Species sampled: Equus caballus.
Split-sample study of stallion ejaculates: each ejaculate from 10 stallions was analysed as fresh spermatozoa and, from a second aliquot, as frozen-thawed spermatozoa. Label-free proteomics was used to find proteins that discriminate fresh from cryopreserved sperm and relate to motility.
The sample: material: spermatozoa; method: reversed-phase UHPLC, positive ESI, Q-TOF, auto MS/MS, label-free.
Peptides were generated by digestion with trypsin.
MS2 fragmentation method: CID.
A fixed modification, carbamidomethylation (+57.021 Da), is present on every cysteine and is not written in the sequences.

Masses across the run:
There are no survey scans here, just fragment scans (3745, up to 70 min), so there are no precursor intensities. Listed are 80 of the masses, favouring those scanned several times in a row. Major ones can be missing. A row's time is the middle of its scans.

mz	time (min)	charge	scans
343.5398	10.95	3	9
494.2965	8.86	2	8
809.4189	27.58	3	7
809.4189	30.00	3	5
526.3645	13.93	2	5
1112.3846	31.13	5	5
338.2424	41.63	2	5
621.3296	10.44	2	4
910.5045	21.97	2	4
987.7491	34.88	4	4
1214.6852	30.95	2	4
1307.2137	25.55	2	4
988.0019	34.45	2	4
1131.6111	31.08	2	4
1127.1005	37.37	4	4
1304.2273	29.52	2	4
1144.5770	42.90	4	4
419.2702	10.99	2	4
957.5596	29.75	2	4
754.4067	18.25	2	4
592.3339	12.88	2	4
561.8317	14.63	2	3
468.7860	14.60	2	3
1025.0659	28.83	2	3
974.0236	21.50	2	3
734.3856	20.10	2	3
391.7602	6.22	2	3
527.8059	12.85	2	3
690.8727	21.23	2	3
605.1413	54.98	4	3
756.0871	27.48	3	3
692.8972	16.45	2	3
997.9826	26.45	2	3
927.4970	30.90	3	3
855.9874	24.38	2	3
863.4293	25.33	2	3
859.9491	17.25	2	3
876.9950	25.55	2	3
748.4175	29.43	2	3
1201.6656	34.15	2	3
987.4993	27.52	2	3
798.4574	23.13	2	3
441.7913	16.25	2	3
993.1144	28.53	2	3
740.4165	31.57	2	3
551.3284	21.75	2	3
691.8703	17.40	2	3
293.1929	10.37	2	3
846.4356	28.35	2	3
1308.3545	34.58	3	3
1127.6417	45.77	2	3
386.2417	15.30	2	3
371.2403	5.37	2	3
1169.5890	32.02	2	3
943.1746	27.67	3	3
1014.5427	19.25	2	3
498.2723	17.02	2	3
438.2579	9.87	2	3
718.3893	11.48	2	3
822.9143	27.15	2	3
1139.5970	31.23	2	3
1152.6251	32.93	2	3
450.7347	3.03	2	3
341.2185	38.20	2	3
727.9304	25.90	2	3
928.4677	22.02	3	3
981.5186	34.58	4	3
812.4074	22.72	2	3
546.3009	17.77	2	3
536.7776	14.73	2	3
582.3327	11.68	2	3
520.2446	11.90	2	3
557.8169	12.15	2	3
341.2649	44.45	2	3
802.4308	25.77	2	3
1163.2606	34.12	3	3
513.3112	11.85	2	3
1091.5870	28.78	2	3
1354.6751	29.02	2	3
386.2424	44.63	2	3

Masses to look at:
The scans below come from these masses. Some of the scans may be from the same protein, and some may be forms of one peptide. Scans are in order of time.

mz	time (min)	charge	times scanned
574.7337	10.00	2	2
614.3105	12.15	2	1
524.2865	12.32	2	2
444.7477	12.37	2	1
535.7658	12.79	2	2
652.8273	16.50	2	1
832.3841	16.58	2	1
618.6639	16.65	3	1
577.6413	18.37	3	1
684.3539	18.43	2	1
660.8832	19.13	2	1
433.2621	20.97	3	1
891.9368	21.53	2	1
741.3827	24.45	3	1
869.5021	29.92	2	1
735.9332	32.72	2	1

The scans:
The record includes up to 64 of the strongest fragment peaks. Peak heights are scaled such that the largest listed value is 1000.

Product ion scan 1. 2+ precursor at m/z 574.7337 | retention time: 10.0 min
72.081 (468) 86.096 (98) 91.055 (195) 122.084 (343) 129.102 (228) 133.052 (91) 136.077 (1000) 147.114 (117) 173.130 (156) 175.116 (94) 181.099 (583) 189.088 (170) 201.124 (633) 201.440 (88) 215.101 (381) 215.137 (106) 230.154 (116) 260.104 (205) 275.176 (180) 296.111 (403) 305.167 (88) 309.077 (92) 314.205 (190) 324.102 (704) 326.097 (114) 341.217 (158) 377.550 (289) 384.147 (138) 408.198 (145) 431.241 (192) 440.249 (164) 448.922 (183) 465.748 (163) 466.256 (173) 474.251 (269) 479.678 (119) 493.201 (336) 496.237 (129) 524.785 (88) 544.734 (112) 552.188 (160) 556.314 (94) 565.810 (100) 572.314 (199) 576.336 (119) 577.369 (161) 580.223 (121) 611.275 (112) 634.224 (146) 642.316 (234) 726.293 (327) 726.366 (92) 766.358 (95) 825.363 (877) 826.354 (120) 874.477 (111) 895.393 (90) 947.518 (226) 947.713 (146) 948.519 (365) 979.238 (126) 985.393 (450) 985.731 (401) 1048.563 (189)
Candidate peptides:
1. YCVDDDYAK - 0.99
Source protein: Fibronectin type-II domain-containing protein (A0A3Q2I719)
Explained peaks: 147.114 is y1 | 496.237 is y4 | 611.275 is y5 | 726.293 is y6 | 825.363 is y7 | 985.393 is y8 | 493.201 is y8 2+ | 324.102 is b2 | 129.102 is y1-H2O | 201.124 is y2-NH3 | 296.111 is a2 | 72.081 is Imm-V | 136.077 is Imm-Y

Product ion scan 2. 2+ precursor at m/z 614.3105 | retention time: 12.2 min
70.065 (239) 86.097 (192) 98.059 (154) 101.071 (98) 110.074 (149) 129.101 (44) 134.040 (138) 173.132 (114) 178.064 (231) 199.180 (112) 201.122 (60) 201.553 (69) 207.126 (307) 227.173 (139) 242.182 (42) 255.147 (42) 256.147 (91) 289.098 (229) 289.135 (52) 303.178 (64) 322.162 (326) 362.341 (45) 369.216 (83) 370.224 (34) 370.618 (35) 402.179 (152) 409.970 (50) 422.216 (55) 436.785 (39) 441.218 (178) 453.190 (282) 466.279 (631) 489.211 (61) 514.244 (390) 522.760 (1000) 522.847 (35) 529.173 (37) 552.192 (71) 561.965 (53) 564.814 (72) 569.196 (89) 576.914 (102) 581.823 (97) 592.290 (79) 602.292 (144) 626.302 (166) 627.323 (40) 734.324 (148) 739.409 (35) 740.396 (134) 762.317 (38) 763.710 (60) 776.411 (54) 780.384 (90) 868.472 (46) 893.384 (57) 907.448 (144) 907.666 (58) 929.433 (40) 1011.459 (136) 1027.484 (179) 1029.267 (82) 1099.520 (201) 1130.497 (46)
Candidate peptides:
1. TVCQICPPPR - 0.80
Source protein: Cilia and flagella associated protein 77 (CFAP77, A0A9L0SXG7), if the peptide is right
Explained peaks: 369.216 is y3 | 466.279 is y4 | 626.302 is y5 | 1027.484 is y8 | 514.244 is y8 2+ | 201.122 is b2 | 489.211 is b4 | 602.292 is b5 | 762.317 is b6 | 255.147 is y2-NH3 | 734.324 is a6 | 402.179 is CQI internal | 70.065 is Imm-P | 86.097 is Imm-L/I | 101.071 is Imm-Q

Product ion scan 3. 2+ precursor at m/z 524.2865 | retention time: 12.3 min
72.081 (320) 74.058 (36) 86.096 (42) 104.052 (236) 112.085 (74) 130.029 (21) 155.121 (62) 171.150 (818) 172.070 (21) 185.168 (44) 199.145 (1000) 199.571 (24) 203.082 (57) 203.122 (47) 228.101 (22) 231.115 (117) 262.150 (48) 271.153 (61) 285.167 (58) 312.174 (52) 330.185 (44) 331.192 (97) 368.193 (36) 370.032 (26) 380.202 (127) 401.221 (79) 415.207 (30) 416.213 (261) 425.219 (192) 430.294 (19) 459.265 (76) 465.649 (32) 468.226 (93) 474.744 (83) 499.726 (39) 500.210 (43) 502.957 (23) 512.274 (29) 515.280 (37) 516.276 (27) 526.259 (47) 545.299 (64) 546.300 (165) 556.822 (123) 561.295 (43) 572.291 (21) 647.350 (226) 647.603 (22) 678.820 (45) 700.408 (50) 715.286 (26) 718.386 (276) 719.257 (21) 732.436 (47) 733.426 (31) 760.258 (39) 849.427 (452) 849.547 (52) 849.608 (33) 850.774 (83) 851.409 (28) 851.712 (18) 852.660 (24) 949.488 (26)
Candidate peptides:
1. VVMATSGNLR - 0.99
Source protein: Family with sequence similarity 209 member B (LOC100054838, F6TI23)
Explained peaks: 459.265 is y4 | 546.300 is y5 | 647.350 is y6 | 718.386 is y7 | 849.427 is y8 | 425.219 is y8 2+ | 199.145 is b2 | 330.185 is b3 | 401.221 is b4 | 416.213 is y8-H2O 2+ | 312.174 is b3-H2O | 171.150 is a2 | 515.280 is prec-H2O 2+ | 203.122 is VM-CO internal | 231.115 is VM internal | 72.081 is Imm-V | 86.096 is Imm-L/I | 104.052 is Imm-M

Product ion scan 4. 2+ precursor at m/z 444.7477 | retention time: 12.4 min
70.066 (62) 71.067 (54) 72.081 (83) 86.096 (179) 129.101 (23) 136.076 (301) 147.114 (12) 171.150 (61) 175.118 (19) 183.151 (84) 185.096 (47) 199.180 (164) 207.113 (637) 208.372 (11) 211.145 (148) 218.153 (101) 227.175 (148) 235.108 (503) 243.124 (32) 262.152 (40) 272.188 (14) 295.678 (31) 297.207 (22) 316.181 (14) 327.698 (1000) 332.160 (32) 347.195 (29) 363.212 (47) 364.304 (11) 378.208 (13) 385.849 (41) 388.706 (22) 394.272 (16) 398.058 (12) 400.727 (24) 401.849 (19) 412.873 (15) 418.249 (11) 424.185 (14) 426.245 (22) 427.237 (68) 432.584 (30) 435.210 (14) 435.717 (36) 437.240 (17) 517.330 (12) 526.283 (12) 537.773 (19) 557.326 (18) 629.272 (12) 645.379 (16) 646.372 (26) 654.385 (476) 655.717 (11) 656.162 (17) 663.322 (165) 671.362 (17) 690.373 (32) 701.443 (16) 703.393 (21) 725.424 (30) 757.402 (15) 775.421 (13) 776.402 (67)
Candidate peptides:
1. YAPLPEAK - 0.98
Source protein: Cylicin 1 (CYLC1, A0A9L0TK52)
Explained peaks: 147.114 is y1 | 218.153 is y2 | 347.195 is y3 | 557.326 is y5 | 654.385 is y6 | 327.698 is y6 2+ | 725.424 is y7 | 363.212 is y7 2+ | 235.108 is b2 | 332.160 is b3 | 129.101 is y1-H2O | 427.237 is b4-H2O | 207.113 is a2 | 183.151 is PL-CO internal | 211.145 is PL internal | 437.240 is PLPE internal | 70.066 is Imm-P | 86.096 is Imm-L/I | 136.076 is Imm-Y

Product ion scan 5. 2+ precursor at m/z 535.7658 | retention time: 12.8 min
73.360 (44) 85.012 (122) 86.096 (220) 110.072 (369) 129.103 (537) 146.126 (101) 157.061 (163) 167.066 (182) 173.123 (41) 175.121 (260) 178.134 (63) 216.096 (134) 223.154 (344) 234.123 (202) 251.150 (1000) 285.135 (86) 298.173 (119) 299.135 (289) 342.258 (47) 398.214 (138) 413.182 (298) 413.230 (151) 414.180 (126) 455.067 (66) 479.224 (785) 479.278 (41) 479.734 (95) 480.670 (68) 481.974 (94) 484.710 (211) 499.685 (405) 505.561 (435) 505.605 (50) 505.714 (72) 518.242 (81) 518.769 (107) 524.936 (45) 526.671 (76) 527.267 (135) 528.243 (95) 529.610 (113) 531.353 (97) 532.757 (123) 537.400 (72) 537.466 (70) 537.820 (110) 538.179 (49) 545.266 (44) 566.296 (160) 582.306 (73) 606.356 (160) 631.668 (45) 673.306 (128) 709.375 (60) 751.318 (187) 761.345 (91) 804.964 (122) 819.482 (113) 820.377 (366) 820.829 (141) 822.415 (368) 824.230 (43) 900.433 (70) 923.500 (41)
Candidate peptides:
1. LHFEMTHR - 0.99
Source protein: A-kinase anchoring protein 3 (AKAP3, A0A3Q2HIA1)
Explained peaks: 175.121 is y1 | 413.230 is y3 | 673.306 is y5 | 820.377 is y6 | 479.224 is y7 2+ | 251.150 is b2 | 398.214 is b3 | 527.267 is b4 | 223.154 is a2 | 414.180 is HFE internal | 86.096 is Imm-L/I | 110.072 is Imm-H

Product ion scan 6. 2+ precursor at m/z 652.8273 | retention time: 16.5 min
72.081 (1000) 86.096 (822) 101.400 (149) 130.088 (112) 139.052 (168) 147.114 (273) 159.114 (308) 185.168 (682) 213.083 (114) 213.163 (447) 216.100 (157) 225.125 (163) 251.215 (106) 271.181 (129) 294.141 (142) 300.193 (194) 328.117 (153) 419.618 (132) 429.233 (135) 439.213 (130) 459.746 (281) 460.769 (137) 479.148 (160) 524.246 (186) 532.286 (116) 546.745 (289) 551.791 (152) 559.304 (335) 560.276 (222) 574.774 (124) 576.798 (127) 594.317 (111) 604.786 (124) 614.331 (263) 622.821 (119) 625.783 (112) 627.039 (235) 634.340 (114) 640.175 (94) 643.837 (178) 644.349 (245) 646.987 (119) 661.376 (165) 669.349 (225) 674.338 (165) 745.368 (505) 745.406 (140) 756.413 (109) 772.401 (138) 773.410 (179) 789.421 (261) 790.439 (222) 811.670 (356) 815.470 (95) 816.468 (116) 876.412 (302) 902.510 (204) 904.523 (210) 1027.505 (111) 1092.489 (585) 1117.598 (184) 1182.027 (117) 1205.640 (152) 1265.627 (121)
Candidate peptides:
1. LVSEMPDDSLAK - 0.90
Source protein: IQ domain-containing protein N (A0A9L0S995)
Explained peaks: 147.114 is y1 | 745.368 is y7 | 876.412 is y8 | 1092.489 is y10 | 546.745 is y10 2+ | 213.163 is b2 | 300.193 is b3 | 429.233 is b4 | 560.276 is b5 | 130.088 is y1-NH3 | 185.168 is a2 | 328.117 is PDD internal | 72.081 is Imm-V | 86.096 is Imm-L/I

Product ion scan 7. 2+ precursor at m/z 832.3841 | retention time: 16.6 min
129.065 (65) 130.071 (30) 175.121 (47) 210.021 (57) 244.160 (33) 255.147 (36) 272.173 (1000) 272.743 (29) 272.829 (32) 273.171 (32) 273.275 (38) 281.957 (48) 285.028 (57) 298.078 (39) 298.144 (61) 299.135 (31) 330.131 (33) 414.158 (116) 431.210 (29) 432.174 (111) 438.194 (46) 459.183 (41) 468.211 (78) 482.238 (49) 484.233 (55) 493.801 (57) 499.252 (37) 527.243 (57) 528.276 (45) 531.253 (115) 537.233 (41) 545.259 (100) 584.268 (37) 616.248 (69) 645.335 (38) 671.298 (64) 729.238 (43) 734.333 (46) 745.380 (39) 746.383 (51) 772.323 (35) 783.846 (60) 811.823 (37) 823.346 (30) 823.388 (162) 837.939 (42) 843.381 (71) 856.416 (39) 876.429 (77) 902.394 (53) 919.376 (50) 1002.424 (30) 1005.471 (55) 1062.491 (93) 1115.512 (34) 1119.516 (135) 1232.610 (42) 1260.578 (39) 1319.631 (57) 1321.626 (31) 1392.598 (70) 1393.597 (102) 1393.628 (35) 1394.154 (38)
Candidate peptides:
1. AGESSLGGEMTISGDPR - 0.99
Source protein: A-kinase anchoring protein 3 (AKAP3, A0A3Q2HIA1)
Explained peaks: 175.121 is y1 | 272.173 is y2 | 531.253 is y5 | 745.380 is y7 | 876.429 is y8 | 1005.471 is y9 | 1062.491 is y10 | 1119.516 is y11 | 1232.610 is y12 | 1319.631 is y13 | 129.065 is b2 | 432.174 is b5 | 545.259 is b6 | 919.376 is b10 | 1392.598 is b15 | 255.147 is y2-NH3 | 414.158 is b5-H2O | 527.243 is b6-H2O | 584.268 is b7-H2O | 1002.424 is b11-H2O | 1115.512 is b12-H2O | 823.388 is prec-H2O 2+ | 1393.597 is b15 iso1

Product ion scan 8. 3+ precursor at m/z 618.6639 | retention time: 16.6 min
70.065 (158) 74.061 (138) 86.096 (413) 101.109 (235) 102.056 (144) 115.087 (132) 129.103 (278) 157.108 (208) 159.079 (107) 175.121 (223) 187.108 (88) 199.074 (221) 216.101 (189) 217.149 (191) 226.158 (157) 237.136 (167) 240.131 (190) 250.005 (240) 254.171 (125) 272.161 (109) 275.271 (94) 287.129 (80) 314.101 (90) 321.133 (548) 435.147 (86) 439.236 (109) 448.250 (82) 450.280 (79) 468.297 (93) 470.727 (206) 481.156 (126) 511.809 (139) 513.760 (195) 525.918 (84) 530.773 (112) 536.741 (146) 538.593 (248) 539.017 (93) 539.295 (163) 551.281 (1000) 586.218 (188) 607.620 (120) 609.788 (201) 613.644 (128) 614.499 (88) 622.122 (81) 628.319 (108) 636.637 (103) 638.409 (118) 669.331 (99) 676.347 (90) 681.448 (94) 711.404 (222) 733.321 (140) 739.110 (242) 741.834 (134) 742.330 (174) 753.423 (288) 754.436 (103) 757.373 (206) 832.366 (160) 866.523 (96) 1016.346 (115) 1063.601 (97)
Candidate peptides:
1. RPLTVADIRPGMENER - 0.90
Source protein: Cilia and flagella associated protein 77 (CFAP77, A0A9L0SXG7)
Explained peaks: 175.121 is y1 | 832.366 is y7 | 551.281 is y9 2+ | 468.297 is b4 | 638.409 is b6 | 753.423 is b7 | 866.523 is b8 | 511.809 is b9 2+ | 157.108 is y1-H2O | 237.136 is b2-NH3 | 450.280 is b4-H2O | 272.161 is TVA internal | 70.065 is Imm-P | 74.061 is Imm-T | 86.096 is Imm-L/I | 102.056 is Imm-E

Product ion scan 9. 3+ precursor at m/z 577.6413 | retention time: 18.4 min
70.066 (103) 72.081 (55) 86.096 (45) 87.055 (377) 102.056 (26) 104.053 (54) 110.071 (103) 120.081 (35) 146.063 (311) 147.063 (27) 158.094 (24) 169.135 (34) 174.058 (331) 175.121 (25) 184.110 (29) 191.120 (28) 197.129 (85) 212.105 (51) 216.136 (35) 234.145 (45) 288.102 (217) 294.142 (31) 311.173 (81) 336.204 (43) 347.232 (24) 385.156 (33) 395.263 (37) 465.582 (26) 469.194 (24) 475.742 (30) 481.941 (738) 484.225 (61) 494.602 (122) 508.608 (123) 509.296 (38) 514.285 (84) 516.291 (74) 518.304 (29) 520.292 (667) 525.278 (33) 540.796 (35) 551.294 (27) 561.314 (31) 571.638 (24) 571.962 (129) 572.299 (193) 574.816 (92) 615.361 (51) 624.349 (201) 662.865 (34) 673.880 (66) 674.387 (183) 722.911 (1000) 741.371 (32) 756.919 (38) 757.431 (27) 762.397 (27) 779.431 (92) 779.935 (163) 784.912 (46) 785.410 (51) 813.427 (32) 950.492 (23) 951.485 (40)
Candidate peptides:
1. (ac)-MNPVVVVHGGGASHISK - 0.99
Source protein: Isoaspartyl peptidase/L-asparaginase (ASRGL1, F6R089)
Explained peaks: 234.145 is y2 | 347.232 is y3 | 813.427 is y9 | 950.492 is y10 | 475.742 is y10 2+ | 525.278 is y11 2+ | 574.816 is y12 2+ | 624.349 is y13 2+ | 673.880 is y14 2+ | 481.941 is y15 3+ | 779.431 is y16 2+ | 174.058 is b1 | 288.102 is b2 | 385.156 is b3 | 484.225 is b4 | 216.136 is y2-H2O | 146.063 is a1 | 571.638 is prec-H2O 3+ | 571.962 is prec-NH3 3+ | 311.173 is NPV internal | 336.204 is VVH internal | 70.066 is Imm-P | 72.081 is Imm-V | 86.096 is Imm-L/I | 87.055 is Imm-N | 104.053 is Imm-M | 110.071 is Imm-H | 572.299 is prec-NH3 3+ iso1 | 779.935 is y16 2+ iso1

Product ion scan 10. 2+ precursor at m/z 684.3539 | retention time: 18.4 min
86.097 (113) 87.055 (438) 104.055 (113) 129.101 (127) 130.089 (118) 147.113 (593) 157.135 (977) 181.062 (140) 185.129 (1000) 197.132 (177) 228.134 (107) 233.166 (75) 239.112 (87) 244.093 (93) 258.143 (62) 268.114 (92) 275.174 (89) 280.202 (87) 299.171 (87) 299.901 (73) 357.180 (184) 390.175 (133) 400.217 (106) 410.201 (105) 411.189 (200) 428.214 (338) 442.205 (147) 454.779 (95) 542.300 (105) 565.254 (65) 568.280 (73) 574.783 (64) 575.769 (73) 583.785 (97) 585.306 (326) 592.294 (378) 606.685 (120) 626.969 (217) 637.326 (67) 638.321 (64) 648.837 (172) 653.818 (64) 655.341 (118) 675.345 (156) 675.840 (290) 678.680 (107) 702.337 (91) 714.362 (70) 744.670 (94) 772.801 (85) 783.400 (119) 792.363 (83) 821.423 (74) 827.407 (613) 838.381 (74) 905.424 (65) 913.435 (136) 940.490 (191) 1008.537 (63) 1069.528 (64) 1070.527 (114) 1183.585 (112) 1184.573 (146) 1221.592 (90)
Candidate peptides:
1. ALNEINQFYQK - 0.99
Source protein: Alpha-S2-casein (CSN1S2, P02663, Bos taurus), a common contaminant
Explained peaks: 147.113 is y1 | 275.174 is y2 | 585.306 is y4 | 357.180 is y5 2+ | 827.407 is y6 | 940.490 is y7 | 1069.528 is y8 | 1183.585 is y9 | 592.294 is y9 2+ | 648.837 is y10 2+ | 185.129 is b2 | 299.171 is b3 | 428.214 is b4 | 655.341 is b6 | 783.400 is b7 | 1221.592 is b10 | 129.101 is y1-H2O | 130.089 is y1-NH3 | 258.143 is y2-NH3 | 568.280 is y4-NH3 | 583.785 is y9-NH3 2+ | 410.201 is b4-H2O | 411.189 is b4-NH3 | 637.326 is b6-H2O | 638.321 is b6-NH3 | 913.435 is b8-NH3 | 157.135 is a2 | 400.217 is a4 | 675.345 is prec-H2O 2+ | 675.840 is prec-NH3 2+ | 228.134 is LN internal | 244.093 is NE internal | 390.175 is NQF internal | 86.097 is Imm-L/I | 87.055 is Imm-N

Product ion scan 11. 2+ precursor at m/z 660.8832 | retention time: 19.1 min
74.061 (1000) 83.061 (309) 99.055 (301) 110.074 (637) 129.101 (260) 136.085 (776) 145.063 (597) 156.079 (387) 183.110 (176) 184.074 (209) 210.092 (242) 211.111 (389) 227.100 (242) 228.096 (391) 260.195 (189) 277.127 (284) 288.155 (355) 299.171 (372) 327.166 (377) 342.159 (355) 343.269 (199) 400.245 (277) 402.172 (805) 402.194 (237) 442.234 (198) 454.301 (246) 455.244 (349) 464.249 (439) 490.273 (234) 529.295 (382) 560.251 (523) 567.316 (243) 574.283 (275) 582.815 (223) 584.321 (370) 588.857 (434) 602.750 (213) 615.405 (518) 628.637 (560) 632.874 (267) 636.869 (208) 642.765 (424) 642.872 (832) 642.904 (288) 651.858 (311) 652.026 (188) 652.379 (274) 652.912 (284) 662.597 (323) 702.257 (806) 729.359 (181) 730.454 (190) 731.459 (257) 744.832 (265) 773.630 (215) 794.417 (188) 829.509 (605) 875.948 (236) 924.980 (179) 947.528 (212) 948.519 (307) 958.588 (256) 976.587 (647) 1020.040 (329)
Candidate peptides:
1. GSTVFVDKLNIK - 0.99
Source protein: Myeloid leukemia factor 1 (MLF1, F6YIH6)
Explained peaks: 260.195 is y2 | 730.454 is y6 | 829.509 is y7 | 976.587 is y8 | 588.857 is y10 2+ | 145.063 is b2 | 947.528 is b9 | 958.588 is y8-H2O | 228.096 is b3-H2O | 327.166 is b4-H2O | 652.379 is prec-NH3 2+ | 74.061 is Imm-T

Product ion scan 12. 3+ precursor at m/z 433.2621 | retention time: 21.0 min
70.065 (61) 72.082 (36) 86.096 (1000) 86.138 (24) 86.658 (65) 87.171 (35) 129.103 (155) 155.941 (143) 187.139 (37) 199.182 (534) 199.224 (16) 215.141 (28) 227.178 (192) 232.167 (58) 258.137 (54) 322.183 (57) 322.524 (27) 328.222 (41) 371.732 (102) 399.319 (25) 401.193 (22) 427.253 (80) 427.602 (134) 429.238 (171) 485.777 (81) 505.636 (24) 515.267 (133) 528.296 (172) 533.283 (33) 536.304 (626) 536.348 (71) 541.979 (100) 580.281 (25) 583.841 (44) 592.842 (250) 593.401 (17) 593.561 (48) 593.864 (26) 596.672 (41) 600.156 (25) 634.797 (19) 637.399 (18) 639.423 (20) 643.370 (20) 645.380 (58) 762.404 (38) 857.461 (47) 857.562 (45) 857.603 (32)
Candidate peptides:
1. ILTIDVKPGWR - 0.99
Source protein: DnaJ homolog subfamily B member 13 (DNAJB13, F7ADS6)
Explained peaks: 515.267 is y4 | 258.137 is y4 2+ | 643.370 is y5 | 322.183 is y5 2+ | 857.461 is y7 | 429.238 is y7 2+ | 485.777 is y8 2+ | 536.304 is y9 2+ | 592.842 is y10 2+ | 227.178 is b2 | 328.222 is b3 | 401.193 is y3-NH3 | 583.841 is y10-H2O 2+ | 637.399 is b6-H2O | 199.182 is a2 | 427.253 is prec-H2O 3+ | 70.065 is Imm-P | 72.082 is Imm-V | 86.096 is Imm-L/I

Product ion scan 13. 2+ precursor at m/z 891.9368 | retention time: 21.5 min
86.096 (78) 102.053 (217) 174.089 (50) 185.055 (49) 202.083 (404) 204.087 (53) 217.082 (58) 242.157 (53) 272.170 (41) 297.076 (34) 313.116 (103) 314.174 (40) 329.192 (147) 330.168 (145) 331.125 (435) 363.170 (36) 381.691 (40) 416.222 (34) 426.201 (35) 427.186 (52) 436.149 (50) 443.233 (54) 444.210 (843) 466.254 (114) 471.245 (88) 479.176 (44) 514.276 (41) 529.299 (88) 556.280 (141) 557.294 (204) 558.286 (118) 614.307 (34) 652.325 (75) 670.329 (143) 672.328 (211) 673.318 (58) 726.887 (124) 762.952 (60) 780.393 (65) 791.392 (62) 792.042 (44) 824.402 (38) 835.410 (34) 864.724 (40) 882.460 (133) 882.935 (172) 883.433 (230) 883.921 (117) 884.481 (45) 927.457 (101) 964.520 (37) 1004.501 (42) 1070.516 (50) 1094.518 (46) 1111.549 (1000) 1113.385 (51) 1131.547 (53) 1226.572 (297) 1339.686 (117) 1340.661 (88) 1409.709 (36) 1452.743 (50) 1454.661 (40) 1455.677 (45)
Candidate peptides:
1. NSELIDPSFQWHGPR - 0.99
Source protein: Zona pellucida binding protein (ZPBP, A0A3Q2GWC0)
Explained peaks: 272.170 is y2 | 329.192 is y3 | 466.254 is y4 | 652.325 is y5 | 780.393 is y6 | 927.457 is y7 | 1111.549 is y9 | 556.280 is y9 2+ | 1226.572 is y10 | 670.329 is y11 2+ | 1452.743 is y12 | 726.887 is y12 2+ | 791.392 is y13 2+ | 202.083 is b2 | 331.125 is b3 | 444.210 is b4 | 557.294 is b5 | 672.328 is b6 | 1131.547 is b10 | 1454.661 is b12 | 1094.518 is y9-NH3 | 185.055 is b2-NH3 | 313.116 is b3-H2O | 426.201 is b4-H2O | 427.186 is b4-NH3 | 174.089 is a2 | 529.299 is a5 | 882.935 is prec-H2O 2+ | 883.433 is prec-NH3 2+ | 217.082 is SE internal | 330.168 is SEL internal | 363.170 is SFQ internal | 471.245 is ELID internal | 86.096 is Imm-L/I | 1455.677 is b12 iso1

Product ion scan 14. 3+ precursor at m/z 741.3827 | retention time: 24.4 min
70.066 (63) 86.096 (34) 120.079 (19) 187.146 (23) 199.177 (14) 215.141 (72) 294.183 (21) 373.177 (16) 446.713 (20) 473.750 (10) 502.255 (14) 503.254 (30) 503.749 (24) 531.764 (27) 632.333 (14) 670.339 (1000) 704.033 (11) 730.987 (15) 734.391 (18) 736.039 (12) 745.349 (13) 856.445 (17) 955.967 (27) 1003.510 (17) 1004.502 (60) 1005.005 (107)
Candidate peptides:
1. ITPPVPCGHFIGPGCLPQFK - 0.90
Source protein: Acrosin (ACR, F6ZRT9)
Explained peaks: 294.183 is y2 | 473.750 is y8 2+ | 1003.510 is y9 | 502.255 is y9 2+ | 632.333 is y11 2+ | 955.967 is y17 2+ | 1004.502 is y18 2+ | 215.141 is b2 | 187.146 is a2 | 70.066 is Imm-P | 86.096 is Imm-L/I | 120.079 is Imm-F | 1005.005 is y18 2+ iso1

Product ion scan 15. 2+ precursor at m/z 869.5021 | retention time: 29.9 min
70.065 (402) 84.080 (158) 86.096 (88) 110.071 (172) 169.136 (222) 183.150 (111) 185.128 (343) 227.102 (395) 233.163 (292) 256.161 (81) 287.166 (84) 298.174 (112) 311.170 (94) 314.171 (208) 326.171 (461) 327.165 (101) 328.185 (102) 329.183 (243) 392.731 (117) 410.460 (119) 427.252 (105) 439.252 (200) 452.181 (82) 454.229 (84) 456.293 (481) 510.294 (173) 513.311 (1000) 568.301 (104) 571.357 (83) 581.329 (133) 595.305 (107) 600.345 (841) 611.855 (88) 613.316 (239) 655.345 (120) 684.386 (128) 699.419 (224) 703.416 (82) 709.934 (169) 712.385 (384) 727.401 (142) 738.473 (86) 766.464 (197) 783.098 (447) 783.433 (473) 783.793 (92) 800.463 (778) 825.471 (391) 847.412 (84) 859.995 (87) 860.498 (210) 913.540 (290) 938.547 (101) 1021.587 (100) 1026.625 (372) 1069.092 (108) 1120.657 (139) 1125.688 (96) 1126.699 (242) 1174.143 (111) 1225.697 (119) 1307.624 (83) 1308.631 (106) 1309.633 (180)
Candidate peptides:
1. ALEADLVLLTVSGPALR - 0.90
Source protein: L-amino-acid oxidase (IL4I1, A0A5F5PJ15)
Explained peaks: 456.293 is y4 | 513.311 is y5 | 600.345 is y6 | 699.419 is y7 | 800.463 is y8 | 913.540 is y9 | 1026.625 is y10 | 1125.688 is y11 | 185.128 is b2 | 314.171 is b3 | 613.316 is b6 | 712.385 is b7 | 825.471 is b8 | 938.547 is b9 | 1225.697 is b12 | 783.433 is y8-NH3 | 595.305 is b6-H2O | 1021.587 is b10-H2O | 1120.657 is b11-H2O | 684.386 is a7 | 860.498 is prec-H2O 2+ | 328.185 is DLV internal | 70.065 is Imm-P | 86.096 is Imm-L/I

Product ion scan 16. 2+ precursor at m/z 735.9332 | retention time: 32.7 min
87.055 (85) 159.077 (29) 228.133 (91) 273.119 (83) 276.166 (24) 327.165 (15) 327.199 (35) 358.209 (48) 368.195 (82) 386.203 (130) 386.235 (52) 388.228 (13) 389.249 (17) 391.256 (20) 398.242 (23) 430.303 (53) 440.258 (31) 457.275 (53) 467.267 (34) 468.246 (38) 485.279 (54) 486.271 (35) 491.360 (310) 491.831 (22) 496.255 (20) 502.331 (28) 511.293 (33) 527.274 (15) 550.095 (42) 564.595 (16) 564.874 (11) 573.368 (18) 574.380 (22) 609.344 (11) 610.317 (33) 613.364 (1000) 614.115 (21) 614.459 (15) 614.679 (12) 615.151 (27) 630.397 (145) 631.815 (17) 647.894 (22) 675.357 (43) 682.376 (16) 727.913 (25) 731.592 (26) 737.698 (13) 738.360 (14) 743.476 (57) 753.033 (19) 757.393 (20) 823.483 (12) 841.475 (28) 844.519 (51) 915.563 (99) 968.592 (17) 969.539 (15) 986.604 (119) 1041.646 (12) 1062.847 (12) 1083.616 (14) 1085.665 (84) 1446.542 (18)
Candidate peptides:
1. SANLVAATLGAILTR - 0.90
Source protein: hexokinase (HK1, A0A5F5PLX4)
Explained peaks: 276.166 is y2 | 389.249 is y3 | 502.331 is y4 | 573.368 is y5 | 630.397 is y6 | 743.476 is y7 | 844.519 is y8 | 915.563 is y9 | 986.604 is y10 | 1085.665 is y11 | 159.077 is b2 | 273.119 is b3 | 386.203 is b4 | 485.279 is b5 | 841.475 is b9 | 969.539 is b11 | 613.364 is y6-NH3 | 968.592 is y10-H2O | 647.894 is y13-H2O 2+ | 368.195 is b4-H2O | 467.267 is b5-H2O | 468.246 is b5-NH3 | 609.344 is b7-H2O | 610.317 is b7-NH3 | 358.209 is a4 | 457.275 is a5 | 228.133 is NL internal | 398.242 is ANLV internal | 87.055 is Imm-N

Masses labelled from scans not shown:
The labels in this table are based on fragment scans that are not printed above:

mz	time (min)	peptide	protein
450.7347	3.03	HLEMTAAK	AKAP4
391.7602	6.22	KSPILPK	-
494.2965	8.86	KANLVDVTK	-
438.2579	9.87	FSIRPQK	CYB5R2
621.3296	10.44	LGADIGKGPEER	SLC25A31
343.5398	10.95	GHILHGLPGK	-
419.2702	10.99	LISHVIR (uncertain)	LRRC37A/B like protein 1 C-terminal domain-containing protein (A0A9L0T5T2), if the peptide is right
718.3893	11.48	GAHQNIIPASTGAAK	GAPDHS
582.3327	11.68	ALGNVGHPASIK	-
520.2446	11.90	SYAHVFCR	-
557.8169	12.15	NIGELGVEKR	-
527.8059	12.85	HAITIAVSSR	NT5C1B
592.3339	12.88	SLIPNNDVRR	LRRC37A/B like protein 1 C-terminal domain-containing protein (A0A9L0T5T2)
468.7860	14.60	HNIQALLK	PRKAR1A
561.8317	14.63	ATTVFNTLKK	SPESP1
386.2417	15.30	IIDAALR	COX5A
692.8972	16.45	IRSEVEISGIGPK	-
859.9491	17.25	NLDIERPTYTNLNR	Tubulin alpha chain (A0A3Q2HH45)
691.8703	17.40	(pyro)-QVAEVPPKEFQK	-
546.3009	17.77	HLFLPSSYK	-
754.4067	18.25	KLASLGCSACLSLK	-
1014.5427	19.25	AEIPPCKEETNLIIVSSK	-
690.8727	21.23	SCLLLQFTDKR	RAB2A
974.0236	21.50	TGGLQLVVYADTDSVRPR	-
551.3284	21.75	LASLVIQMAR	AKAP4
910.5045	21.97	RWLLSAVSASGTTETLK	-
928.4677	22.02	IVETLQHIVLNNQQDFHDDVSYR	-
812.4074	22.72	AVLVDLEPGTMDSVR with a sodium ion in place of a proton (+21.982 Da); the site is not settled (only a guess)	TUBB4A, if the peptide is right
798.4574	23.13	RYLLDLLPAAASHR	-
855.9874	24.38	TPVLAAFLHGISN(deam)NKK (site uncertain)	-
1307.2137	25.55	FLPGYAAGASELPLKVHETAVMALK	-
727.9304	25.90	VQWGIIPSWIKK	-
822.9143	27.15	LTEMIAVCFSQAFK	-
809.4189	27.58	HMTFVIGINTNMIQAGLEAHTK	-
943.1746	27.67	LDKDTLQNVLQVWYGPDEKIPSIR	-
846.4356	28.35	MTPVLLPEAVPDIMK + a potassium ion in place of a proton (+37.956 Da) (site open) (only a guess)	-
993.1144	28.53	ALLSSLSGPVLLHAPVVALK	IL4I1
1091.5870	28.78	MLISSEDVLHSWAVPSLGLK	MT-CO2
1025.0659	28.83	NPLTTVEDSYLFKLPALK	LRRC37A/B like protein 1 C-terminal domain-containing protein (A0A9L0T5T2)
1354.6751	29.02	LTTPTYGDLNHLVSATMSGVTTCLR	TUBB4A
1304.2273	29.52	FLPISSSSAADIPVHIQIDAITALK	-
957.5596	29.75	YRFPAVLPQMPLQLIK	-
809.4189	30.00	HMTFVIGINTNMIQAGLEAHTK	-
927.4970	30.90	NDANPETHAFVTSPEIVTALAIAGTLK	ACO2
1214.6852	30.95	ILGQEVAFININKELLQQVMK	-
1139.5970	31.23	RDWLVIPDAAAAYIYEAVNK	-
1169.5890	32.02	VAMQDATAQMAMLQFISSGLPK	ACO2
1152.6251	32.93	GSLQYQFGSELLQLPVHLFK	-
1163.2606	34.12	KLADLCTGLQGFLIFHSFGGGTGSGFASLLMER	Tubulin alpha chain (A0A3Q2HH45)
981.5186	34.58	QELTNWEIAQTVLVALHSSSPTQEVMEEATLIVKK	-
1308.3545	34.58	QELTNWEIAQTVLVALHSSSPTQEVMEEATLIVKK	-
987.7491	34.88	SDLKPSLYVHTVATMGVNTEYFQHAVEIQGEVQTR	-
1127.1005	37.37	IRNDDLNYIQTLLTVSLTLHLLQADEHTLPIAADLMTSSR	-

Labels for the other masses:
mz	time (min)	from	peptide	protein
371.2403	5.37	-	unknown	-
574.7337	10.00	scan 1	YCVDDDYAK	Fibronectin type-II domain-containing protein (A0A3Q2I719)
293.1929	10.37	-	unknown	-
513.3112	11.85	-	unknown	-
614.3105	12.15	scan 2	TVCQICPPPR (uncertain)	CFAP77, if the peptide is right
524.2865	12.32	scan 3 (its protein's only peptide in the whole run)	VVMATSGNLR	Family with sequence similarity 209 member B (F6TI23) (rests on one peptide)
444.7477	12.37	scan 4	YAPLPEAK	CYLC1
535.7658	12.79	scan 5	LHFEMTHR	AKAP3
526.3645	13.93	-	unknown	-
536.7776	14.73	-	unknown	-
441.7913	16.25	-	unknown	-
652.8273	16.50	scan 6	LVSEMPDDSLAK	IQ domain-containing protein N (A0A9L0S995)
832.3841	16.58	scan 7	AGESSLGGEMTISGDPR	AKAP3
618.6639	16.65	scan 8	RPLTVADIRPGMENER	CFAP77
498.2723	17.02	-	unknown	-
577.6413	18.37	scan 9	(ac)-MNPVVVVHGGGASHISK	ASRGL1
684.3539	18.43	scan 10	ALNEINQFYQK	CSN1S2 of Bos taurus, a contaminant
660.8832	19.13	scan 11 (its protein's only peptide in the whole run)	GSTVFVDKLNIK	MLF1 (rests on one peptide)
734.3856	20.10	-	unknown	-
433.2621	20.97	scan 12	ILTIDVKPGWR	DNAJB13
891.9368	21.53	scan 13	NSELIDPSFQWHGPR	ZPBP
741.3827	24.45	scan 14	ITPPVPCGHFIGPGCLPQFK	ACR
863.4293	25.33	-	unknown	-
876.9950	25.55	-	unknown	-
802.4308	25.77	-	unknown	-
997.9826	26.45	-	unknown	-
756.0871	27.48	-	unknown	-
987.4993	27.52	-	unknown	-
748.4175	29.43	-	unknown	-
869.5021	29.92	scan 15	ALEADLVLLTVSGPALR	IL4I1
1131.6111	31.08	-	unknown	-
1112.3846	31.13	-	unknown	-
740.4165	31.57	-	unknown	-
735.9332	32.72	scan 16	SANLVAATLGAILTR	HK1
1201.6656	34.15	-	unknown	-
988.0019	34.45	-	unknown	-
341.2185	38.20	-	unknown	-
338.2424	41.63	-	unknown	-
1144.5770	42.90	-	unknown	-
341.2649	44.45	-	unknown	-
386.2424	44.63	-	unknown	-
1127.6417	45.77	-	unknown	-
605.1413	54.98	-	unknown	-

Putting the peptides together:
- Scans 5 and 7: 2 peptides of A-kinase anchoring protein 3 (AKAP3, A0A3Q2HIA1). These scans cover residues 70-86 and 105-112 of its 861 residues.